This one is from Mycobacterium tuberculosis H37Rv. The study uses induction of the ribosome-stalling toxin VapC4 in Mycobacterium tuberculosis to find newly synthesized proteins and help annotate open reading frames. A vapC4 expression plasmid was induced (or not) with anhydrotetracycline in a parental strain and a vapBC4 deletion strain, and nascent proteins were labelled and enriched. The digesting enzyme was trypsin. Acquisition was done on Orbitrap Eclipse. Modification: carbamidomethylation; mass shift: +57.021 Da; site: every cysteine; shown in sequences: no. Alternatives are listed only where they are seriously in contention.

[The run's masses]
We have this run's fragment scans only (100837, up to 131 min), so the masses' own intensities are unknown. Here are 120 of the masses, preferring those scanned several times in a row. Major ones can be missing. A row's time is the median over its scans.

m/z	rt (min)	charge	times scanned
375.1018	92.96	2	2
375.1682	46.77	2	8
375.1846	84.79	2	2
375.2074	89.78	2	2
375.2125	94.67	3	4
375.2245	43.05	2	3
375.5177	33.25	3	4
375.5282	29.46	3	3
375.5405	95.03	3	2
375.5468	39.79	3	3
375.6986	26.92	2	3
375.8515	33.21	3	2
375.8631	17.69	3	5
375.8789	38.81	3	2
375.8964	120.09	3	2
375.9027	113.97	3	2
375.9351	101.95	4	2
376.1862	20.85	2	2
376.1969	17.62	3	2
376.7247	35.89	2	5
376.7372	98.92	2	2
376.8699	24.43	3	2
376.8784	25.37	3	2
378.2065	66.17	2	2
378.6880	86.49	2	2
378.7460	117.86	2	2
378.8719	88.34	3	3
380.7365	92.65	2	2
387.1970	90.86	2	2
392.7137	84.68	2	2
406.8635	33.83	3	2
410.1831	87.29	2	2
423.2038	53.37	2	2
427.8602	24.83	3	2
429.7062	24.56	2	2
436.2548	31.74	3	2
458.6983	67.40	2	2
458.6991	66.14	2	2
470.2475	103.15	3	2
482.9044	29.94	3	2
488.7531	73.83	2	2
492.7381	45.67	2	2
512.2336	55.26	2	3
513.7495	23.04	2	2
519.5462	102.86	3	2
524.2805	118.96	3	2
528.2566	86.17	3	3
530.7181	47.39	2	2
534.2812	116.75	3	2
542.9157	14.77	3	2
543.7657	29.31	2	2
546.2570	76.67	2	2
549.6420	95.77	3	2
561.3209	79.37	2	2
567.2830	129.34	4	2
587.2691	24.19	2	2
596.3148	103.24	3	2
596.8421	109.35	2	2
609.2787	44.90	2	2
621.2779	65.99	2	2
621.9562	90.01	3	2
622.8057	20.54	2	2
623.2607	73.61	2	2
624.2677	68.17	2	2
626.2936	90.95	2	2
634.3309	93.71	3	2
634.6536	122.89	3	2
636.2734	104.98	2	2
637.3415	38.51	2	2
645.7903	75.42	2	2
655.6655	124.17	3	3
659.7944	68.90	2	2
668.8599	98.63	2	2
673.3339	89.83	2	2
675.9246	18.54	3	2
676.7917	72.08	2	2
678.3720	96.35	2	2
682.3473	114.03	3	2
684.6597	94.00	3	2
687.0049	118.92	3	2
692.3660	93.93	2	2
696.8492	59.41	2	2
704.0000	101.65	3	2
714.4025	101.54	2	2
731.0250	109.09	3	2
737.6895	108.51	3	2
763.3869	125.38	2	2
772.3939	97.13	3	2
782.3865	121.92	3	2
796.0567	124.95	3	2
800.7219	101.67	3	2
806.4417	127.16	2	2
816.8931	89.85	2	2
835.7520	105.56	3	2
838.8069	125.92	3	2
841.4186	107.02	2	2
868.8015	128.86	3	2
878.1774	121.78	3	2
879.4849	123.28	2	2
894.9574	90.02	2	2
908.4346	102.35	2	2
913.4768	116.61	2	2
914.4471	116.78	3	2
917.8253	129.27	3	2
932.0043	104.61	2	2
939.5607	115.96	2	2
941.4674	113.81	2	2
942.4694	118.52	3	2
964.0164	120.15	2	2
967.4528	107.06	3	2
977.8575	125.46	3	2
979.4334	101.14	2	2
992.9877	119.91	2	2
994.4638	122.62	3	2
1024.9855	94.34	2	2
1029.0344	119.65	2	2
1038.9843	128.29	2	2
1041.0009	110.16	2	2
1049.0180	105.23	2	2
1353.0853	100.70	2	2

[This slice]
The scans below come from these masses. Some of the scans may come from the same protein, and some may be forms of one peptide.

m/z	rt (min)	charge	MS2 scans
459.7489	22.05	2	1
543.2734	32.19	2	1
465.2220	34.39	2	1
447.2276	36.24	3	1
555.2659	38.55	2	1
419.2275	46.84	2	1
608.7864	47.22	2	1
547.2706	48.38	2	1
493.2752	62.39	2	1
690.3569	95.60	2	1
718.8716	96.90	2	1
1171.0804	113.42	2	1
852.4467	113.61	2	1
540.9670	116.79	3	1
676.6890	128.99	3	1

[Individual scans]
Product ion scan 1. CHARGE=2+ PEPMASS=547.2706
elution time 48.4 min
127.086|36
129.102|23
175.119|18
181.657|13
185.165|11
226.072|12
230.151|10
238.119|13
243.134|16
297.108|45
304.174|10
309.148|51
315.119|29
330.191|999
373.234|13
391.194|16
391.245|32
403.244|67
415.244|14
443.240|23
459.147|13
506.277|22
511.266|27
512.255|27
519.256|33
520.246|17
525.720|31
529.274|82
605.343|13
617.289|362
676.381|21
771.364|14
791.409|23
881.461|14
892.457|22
Interpreted peaks: 175.119 [y1] | 506.277 [y4] | 605.343 [y5] | 676.381 [y6] | 791.409 [y7] | 892.457 [y8]
Peptide: NSTDAVLMSR [fairly confident]
Protein: Conserved protein (Rv1770, O06803)

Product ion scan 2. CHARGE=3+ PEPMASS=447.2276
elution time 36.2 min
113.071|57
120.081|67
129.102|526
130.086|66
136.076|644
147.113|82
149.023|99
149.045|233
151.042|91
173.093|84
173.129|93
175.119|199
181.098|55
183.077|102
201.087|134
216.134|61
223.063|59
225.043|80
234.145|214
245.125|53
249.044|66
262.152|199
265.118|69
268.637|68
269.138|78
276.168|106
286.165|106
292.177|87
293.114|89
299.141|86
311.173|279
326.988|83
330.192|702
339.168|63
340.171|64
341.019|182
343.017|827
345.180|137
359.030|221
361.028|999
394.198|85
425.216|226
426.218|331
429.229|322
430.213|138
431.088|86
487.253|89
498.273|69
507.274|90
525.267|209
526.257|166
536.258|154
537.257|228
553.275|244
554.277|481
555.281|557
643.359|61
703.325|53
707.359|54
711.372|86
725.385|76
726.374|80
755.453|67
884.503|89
Interpreted peaks: 129.102 [y1-H2O] | 130.086 [y1-NH3] | 136.076 [immonium Y] | 147.113 [y1] | 299.141 [a2] | 498.273 [y9-H2O²⁺] | 507.274 [y9²⁺] | 755.453 [y7] | 884.503 [y8]
Peptide: YYEEAVRQPGK [fairly confident]
Protein: Small ribosomal subunit protein uS4 (rpsD, P9WH35)

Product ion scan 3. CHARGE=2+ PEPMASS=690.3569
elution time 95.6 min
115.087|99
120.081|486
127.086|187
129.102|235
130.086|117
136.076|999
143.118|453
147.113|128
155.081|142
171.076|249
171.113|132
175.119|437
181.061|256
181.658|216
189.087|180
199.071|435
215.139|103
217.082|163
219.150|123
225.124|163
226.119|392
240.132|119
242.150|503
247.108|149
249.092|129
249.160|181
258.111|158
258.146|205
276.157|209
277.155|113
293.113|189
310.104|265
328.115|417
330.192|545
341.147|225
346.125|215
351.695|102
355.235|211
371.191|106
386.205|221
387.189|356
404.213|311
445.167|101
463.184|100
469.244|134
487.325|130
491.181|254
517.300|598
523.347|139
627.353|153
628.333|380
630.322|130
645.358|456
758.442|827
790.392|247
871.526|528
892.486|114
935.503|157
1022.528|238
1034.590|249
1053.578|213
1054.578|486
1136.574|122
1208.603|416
Interpreted peaks: 129.102 [y1-H2O] | 130.086 [y1-NH3] | 136.076 [immonium Y] | 147.113 [y1] | 189.087 [a2] | 199.071 [b2-H2O] | 217.082 [b2] | 242.150 [internal-LQ] | 249.160 [internal-YL-CO] | 258.111 [internal-QE] | 258.146 [y2-H2O] | 276.157 [y2] | 277.155 [internal-YL] | 293.113 [internal-EY] | 328.115 [b3-H2O] | 346.125 [b3] | 355.235 [internal-LLQ] | 371.191 [internal-LQE] | 386.205 [y3-H2O] | 387.189 [y3-NH3] | 404.213 [y3] | 491.181 [b4-H2O] | 517.300 [y4] | 627.353 [y5-H2O] | 628.333 [y5-NH3] | 645.358 [y5] | 758.442 [y6] | 871.526 [y7] | 1034.590 [y8]
Peptide: ESEYLLQLQEK [confident]
Protein: Small ribosomal subunit protein uS4 (rpsD, P9WH35)

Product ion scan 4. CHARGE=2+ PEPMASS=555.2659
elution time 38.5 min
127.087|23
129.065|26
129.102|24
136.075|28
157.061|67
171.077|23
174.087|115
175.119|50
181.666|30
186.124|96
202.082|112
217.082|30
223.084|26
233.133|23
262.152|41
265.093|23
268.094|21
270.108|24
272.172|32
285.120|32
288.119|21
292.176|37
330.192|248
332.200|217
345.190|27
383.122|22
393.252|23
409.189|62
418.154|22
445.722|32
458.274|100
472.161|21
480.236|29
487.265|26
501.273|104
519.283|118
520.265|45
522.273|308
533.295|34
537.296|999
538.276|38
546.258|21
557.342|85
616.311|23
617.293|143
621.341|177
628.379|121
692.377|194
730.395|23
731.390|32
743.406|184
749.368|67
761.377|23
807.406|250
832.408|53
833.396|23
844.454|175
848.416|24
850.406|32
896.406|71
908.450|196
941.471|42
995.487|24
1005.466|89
Against scan 1, this peptide measures about 15.99 Da heavier. Shared peaks include scan 1's y1. Moved by the same mass: that scan's y4 to 522.273, y5 to 621.341, y6 to 692.377, y7 to 807.406, y8 to 908.450.
Interpreted peaks: 174.087 [a2] | 175.119 [y1] | 202.082 [b2] | 262.152 [y2] | 270.108 [internal-TDA-H2O] | 285.120 [b3-H2O] | 288.119 [internal-TDA] | 345.190 [y3-CH4SO] | 409.189 [y3] | 418.154 [b4] | 445.722 [y8-H2O²⁺] | 458.274 [y4-CH4SO] | 522.273 [y4] | 546.258 [parent-H2O²⁺] | 557.342 [y5-CH4SO] | 621.341 [y5] | 628.379 [y6-CH4SO] | 692.377 [y6] | 743.406 [y7-CH4SO] | 807.406 [y7] | 844.454 [y8-CH4SO] | 908.450 [y8] | 995.487 [y9]
Peptide: NSTDAVLM[Oxidation]SR [confident]
Protein: Conserved protein (Rv1770, O06803)

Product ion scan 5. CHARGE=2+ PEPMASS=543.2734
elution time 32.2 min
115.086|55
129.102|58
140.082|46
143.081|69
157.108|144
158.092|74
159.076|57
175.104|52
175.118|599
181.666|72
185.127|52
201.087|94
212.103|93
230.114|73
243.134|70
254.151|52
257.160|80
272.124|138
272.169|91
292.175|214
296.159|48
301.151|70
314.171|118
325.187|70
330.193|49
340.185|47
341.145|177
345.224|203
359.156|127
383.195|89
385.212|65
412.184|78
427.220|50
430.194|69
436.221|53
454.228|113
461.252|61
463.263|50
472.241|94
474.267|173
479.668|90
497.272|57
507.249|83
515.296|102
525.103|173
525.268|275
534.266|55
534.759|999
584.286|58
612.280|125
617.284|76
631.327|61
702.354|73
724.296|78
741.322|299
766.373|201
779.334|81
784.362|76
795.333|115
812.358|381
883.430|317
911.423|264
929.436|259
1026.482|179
Interpreted peaks: 157.108 [y1-H2O] | 158.092 [y1-NH3] | 175.118 [y1] | 201.087 [internal-EA] | 257.160 [y2-NH3] | 292.175 [a2] | 345.224 [y3] | 474.267 [y4] | 534.266 [parent-H2O²⁺] | 534.759 [parent-NH3²⁺] | 584.286 [a4] | 612.280 [b4] | 724.296 [b5-NH3] | 741.322 [b5] | 766.373 [y6] | 784.362 [a6] | 795.333 [b6-NH3] | 812.358 [b6] | 883.430 [a7] | 911.423 [b7] | 929.436 [y7]
Peptide: RYYEEAVR [confident]
Protein: Small ribosomal subunit protein uS4 (rpsD, P9WH35)

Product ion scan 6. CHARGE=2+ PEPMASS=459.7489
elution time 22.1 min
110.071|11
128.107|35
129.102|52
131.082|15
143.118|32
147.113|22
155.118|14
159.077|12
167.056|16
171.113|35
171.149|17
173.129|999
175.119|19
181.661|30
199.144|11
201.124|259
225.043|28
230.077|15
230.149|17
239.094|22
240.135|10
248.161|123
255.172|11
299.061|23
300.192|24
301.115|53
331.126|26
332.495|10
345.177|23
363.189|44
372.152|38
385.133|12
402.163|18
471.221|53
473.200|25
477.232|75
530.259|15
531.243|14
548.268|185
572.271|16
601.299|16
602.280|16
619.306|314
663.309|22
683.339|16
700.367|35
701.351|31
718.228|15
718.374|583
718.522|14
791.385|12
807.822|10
Interpreted peaks: 129.102 [y1-H2O] | 143.118 [internal-VA-CO] | 147.113 [y1] | 171.113 [internal-VA] | 171.149 [internal-VV-CO] | 173.129 [a2] | 199.144 [internal-VV] | 201.124 [b2] | 230.077 [internal-ND] | 230.149 [y2-H2O] | 248.161 [y2] | 300.192 [b3] | 301.115 [internal-AND] | 331.126 [internal-NDT] | 345.177 [y3-H2O] | 363.189 [y3] | 372.152 [internal-AAND] | 402.163 [internal-ANDT] | 477.232 [y4] | 530.259 [y5-H2O] | 531.243 [y5-NH3] | 548.268 [y5] | 601.299 [y6-H2O] | 602.280 [y6-NH3] | 619.306 [y6] | 700.367 [y7-H2O] | 701.351 [y7-NH3] | 718.374 [y7]
Peptide: TVVAANDTK [confident]
Protein: Large ribosomal subunit protein bL35 (rpmI, P9WH91)

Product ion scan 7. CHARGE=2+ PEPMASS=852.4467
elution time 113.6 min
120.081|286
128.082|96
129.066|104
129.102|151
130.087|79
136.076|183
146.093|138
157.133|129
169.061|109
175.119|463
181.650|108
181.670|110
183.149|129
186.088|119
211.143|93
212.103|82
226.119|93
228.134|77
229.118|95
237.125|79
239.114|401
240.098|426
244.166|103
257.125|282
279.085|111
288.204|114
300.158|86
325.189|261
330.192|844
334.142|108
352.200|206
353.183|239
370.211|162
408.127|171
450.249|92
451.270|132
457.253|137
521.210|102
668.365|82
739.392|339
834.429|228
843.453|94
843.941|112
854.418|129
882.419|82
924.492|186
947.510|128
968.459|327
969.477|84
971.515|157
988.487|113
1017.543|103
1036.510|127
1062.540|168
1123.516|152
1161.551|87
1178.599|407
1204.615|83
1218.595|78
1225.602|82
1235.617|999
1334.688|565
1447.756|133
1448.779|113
Interpreted peaks: 120.081 [immonium F] | 129.066 [internal-AG] | 175.119 [y1] | 183.149 [internal-PI-CO] | 211.143 [internal-PI] | 228.134 [internal-IN] | 239.114 [b2-H2O] | 240.098 [b2-NH3] | 257.125 [b2] | 325.189 [internal-PIN] | 352.200 [b3-H2O] | 353.183 [b3-NH3] | 370.211 [b3] | 450.249 [y4] | 451.270 [b4-H2O] | 739.392 [y7] | 843.453 [parent-H2O²⁺] | 843.941 [parent-NH3²⁺] | 854.418 [y8] | 968.459 [y9] | 1178.599 [y11] | 1218.595 [y12-NH3] | 1235.617 [y12] | 1334.688 [y13] | 1447.756 [y14]
Peptide: QQIVGPINDAAFAGFR [confident]
Protein: CRISPR-associated endoribonuclease Cas6 (cas6, P9WPJ1)

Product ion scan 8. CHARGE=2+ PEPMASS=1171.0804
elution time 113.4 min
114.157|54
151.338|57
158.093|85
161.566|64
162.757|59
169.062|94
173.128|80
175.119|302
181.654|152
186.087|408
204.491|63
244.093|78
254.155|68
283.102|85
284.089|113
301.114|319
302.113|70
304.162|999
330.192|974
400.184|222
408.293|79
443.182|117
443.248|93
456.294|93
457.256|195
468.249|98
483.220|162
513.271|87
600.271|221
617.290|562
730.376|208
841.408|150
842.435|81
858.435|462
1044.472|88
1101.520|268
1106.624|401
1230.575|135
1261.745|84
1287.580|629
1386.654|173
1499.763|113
Interpreted peaks: 158.093 [a2] | 169.062 [b2-NH3] | 175.119 [y1] | 186.087 [b2] | 244.093 [internal-DQ] | 283.102 [b3-H2O] | 284.089 [b3-NH3] | 301.114 [b3] | 304.162 [y2] | 400.184 [b4] | 443.182 [internal-PTDE] | 443.248 [internal-LSLE] | 513.271 [b5] | 600.271 [y5-NH3] | 617.290 [y5] | 730.376 [y6] | 841.408 [y7-NH3] | 842.435 [b8] | 858.435 [y7] | 1101.520 [y10] | 1230.575 [y11] | 1287.580 [y12] | 1386.654 [y13]
Peptide: NADVLSLELVGEGADQLPTDER [confident]
Protein: 4-diphosphocytidyl-2-C-methyl-D-erythritol kinase (ispE, P9WKG7)

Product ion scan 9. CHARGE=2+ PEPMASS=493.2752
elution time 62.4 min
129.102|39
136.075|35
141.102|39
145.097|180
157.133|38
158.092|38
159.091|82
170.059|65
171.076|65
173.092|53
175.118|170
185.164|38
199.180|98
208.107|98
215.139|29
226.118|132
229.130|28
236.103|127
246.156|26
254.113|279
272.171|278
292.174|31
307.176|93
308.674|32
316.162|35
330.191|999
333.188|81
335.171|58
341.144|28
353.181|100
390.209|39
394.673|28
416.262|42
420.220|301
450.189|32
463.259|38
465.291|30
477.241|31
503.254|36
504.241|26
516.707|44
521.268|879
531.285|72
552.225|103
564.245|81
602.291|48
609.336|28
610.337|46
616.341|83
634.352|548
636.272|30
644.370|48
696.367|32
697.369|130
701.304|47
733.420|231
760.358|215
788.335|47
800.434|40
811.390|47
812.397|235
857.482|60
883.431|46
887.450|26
Interpreted peaks: nothing assigned
Peptide: not identified

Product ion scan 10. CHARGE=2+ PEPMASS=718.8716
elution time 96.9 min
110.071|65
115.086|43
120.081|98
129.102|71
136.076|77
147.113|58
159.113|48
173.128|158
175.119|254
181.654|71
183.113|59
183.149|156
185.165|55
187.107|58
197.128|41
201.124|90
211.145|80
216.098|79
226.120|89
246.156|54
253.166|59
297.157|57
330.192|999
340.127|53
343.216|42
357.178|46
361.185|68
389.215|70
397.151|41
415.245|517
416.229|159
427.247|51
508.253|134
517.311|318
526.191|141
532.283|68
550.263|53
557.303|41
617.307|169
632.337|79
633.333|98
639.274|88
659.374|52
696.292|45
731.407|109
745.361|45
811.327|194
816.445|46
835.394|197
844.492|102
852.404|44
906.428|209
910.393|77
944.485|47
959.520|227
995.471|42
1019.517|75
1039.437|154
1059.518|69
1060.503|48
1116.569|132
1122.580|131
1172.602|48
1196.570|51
Interpreted peaks: 129.102 [y1-H2O] | 136.076 [immonium Y] | 147.113 [y1] | 159.113 [a2] | 187.107 [b2] | 297.157 [b3-H2O] | 517.311 [y4] | 617.307 [y10-NH3²⁺] | 632.337 [y5] | 731.407 [y6] | 844.492 [y7] | 959.520 [y8] | 1019.517 [b9] | 1122.580 [y9]
Peptide: VSQYDIVDVRDK [confident]
Protein: Small ribosomal subunit protein uS4 (rpsD, P9WH35)
Likely interfering peptide: SDHGEIGDVEPLADSTASQAR, charge 3, m/z 719.00; its peaks: 175.119 [y1] | 246.156 [y2] | 340.127 [b3] | 397.151 [b4] | 526.191 [b5] | 532.283 [y5] | 633.333 [y6] | 639.274 [b6] | 811.327 [b8] | 835.394 [y8] | 906.428 [y9] | 910.393 [b9] | 1039.437 [b10] | 1116.569 [y11]

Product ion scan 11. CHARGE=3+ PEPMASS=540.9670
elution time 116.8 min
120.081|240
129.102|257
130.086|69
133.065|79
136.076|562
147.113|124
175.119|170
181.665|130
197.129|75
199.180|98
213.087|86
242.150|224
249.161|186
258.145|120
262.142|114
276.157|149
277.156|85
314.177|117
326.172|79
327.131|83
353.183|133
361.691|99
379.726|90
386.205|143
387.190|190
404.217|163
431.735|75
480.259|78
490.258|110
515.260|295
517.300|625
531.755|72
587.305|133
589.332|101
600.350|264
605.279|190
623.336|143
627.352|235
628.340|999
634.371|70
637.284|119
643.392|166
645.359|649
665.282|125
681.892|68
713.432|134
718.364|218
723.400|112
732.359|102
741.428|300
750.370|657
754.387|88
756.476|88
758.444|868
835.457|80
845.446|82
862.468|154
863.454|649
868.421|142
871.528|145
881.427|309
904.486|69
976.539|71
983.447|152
Against scan 3, this peptide measures about 241.18 Da heavier. Shared peaks include scan 3's y1, y2, y3, y4, y5, y6 and y7. Shifted by that mass: scan 3's b3 to 587.305 (b5 here).
Interpreted peaks: 129.102 [y1-H2O] | 130.086 [y1-NH3] | 136.076 [immonium Y] | 147.113 [y1] | 242.150 [internal-LQ] | 249.161 [internal-YL-CO] | 258.145 [y2-H2O] | 276.157 [y2] | 277.156 [internal-YL] | 314.177 [y5-H2O²⁺] | 379.726 [y6²⁺] | 386.205 [y3-H2O] | 387.190 [y3-NH3] | 404.217 [y3] | 480.259 [b8-NH3²⁺] | 517.300 [y4] | 587.305 [b5] | 627.352 [y5-H2O] | 645.359 [y5] | 732.359 [b6-H2O] | 750.370 [b6] | 758.444 [y6] | 835.457 [a7] | 845.446 [b7-H2O] | 863.454 [b7] | 871.528 [y7] | 976.539 [b8]
Peptide: IKESEYLLQLQEK [confident]
Protein: Small ribosomal subunit protein uS4 (rpsD, P9WH35)
Likely interfering peptide: RAETGIIYIDEVDK, charge 3, m/z 541.29; its peaks: 262.142 [y2] | 515.260 [b5] | 605.279 [y5] | 628.340 [b6] | 718.364 [y6] | 741.428 [b7] | 881.427 [y7] | 904.486 [b8]

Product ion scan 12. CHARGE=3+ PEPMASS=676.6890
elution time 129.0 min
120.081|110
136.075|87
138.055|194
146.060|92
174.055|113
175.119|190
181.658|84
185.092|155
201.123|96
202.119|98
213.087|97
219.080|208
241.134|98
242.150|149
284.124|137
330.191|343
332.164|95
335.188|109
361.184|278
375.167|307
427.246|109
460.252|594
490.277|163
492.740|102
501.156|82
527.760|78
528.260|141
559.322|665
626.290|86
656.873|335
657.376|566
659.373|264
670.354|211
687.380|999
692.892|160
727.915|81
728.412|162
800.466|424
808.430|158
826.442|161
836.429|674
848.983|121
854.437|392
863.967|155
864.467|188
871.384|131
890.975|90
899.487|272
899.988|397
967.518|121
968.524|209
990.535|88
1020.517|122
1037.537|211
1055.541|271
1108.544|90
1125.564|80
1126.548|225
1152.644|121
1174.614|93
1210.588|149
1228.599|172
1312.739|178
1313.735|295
Interpreted peaks: 175.119 [y1] | 185.092 [internal-PS] | 213.087 [b2-H2O] | 242.150 [internal-LQ] | 284.124 [b3-H2O] | 335.188 [y6-H2O²⁺] | 361.184 [y3] | 375.167 [internal-PSW[Trp->Kynurenin]] | 460.252 [y4] | 559.322 [y5] | 626.290 [b6-H2O] | 670.354 [y6-NH3] | 687.380 [y6] | 692.892 [y12²⁺] | 800.466 [y7] | 826.442 [y14-H2O²⁺] | 836.429 [b8-H2O] | 854.437 [b8] | 863.967 [y15²⁺] | 864.467 [y15²⁺+i] | 890.975 [y16-NH3²⁺] | 899.487 [y16²⁺] | 899.988 [y16²⁺+i] | 990.535 [y8] | 1020.517 [b10-H2O] | 1174.614 [y10] | 1210.588 [b11-H2O] | 1228.599 [b11]
Peptide: ETAGERPIPSW[Trp->Kynurenin]LQVVGER [fairly confident]
Protein: Small ribosomal subunit protein uS4 (rpsD, P9WH35)

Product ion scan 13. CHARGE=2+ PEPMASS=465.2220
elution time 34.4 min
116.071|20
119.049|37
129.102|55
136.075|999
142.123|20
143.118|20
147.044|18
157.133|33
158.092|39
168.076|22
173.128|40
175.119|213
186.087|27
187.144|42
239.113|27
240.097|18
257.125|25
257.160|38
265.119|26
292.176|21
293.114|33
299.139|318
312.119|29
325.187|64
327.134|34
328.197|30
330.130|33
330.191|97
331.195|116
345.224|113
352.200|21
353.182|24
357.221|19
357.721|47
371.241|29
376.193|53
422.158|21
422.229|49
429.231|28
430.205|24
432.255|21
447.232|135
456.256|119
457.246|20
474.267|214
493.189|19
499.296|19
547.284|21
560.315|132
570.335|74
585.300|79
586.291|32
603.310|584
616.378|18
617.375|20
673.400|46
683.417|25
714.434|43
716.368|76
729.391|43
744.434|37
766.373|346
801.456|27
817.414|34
Compared with scan 5, this peptide measures about 156.10 Da lighter. Recurring here: that scan's y1, y3, y4 and y6.
Interpreted peaks: 136.075 [immonium Y] | 158.092 [y1-NH3] | 175.119 [y1] | 257.160 [y2-NH3] | 265.119 [internal-YE-CO] | 293.114 [internal-YE] | 299.139 [a2] | 312.119 [internal-EEA-H2O] | 327.134 [b2] | 328.197 [y3-NH3] | 330.130 [internal-EEA] | 345.224 [y3] | 422.158 [internal-YEE] | 456.256 [y4-H2O] | 474.267 [y4] | 585.300 [y5-H2O] | 603.310 [y5] | 766.373 [y6]
Peptide: YYEEAVR [confident]
Protein: Small ribosomal subunit protein uS4 (rpsD, P9WH35)
Likely interfering peptide: QGAILASGGR, charge 2, m/z 465.26; its peaks: 186.087 [b2] | 257.125 [b3] | 376.193 [y4] | 447.232 [y5] | 560.315 [y6] | 673.400 [y7] | 744.434 [y8] | 801.456 [y9]

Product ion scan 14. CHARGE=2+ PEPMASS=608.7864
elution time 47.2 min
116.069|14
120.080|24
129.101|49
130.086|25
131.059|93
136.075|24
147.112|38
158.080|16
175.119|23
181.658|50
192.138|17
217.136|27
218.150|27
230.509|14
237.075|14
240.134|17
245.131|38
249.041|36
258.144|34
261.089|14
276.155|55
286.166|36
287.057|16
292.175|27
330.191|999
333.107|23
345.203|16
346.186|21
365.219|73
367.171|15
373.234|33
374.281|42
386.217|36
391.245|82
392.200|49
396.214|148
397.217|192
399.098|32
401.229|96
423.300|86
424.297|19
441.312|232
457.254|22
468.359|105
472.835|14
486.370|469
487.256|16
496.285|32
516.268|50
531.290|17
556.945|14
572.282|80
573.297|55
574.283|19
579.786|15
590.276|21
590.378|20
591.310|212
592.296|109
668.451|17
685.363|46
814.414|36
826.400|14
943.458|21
Interpreted peaks: 175.119 [y1] | 386.217 [y3] | 572.282 [y5] | 685.363 [y6] | 814.414 [y7] | 943.458 [y8]
Peptide: AAMEELGEPNR [fairly confident]
Protein: Probable dehydrogenase/reductase (Rv0303, O07230)

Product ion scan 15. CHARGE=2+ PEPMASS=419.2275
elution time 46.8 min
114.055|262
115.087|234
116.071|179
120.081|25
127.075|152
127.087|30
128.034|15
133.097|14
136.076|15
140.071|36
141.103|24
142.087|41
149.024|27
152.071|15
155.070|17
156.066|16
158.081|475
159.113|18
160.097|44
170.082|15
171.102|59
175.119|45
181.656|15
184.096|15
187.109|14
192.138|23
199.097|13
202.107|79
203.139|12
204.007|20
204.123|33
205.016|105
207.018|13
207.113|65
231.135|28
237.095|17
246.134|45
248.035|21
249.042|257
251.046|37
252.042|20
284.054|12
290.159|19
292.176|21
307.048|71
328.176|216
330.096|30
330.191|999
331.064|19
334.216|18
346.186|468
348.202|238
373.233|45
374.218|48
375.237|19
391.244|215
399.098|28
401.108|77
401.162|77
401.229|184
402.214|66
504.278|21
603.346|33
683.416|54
Interpreted peaks: 120.081 [immonium F] | 175.119 [y1] | 207.113 [a2] | 375.237 [y3] | 504.278 [y4] | 603.346 [y5]
Peptide: SFVETVR [fairly confident]
Protein: Probable dehydrogenase/reductase (Rv0303, O07230)

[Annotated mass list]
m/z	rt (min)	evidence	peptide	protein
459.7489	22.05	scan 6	TVVAANDTK	rpmI
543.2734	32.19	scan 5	RYYEEAVR	rpsD
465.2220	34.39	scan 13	YYEEAVR	rpsD
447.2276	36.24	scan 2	YYEEAVRQPGK	rpsD
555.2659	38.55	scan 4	NSTDAVLM[Oxidation]SR	Conserved protein (O06803)
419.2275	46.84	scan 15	SFVETVR	Probable dehydrogenase/reductase (O07230)
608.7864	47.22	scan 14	AAMEELGEPNR	Probable dehydrogenase/reductase (O07230)
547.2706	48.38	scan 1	NSTDAVLMSR	Conserved protein (O06803)
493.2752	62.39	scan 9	unknown	-
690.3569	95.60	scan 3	ESEYLLQLQEK	rpsD
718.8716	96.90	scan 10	VSQYDIVDVRDK	rpsD
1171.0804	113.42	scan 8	NADVLSLELVGEGADQLPTDER	ispE
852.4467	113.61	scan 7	QQIVGPINDAAFAGFR	cas6
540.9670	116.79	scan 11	IKESEYLLQLQEK	rpsD
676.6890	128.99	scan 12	ETAGERPIPSW[Trp->Kynurenin]LQVVGER	rpsD

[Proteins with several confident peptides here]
- Scans 2, 3, 5, 10, 11, 12 and 13: 7 peptides of Small ribosomal subunit protein uS4 (rpsD, P9WH35). These scans cover residues 41-53, 69-80, 132-143 and 155-172 of its 201 residues.
- Scans 14 and 15: 2 peptides of Probable dehydrogenase/reductase (Rv0303, O07230). These scans cover residues 44-54 and 70-76 of its 302 residues.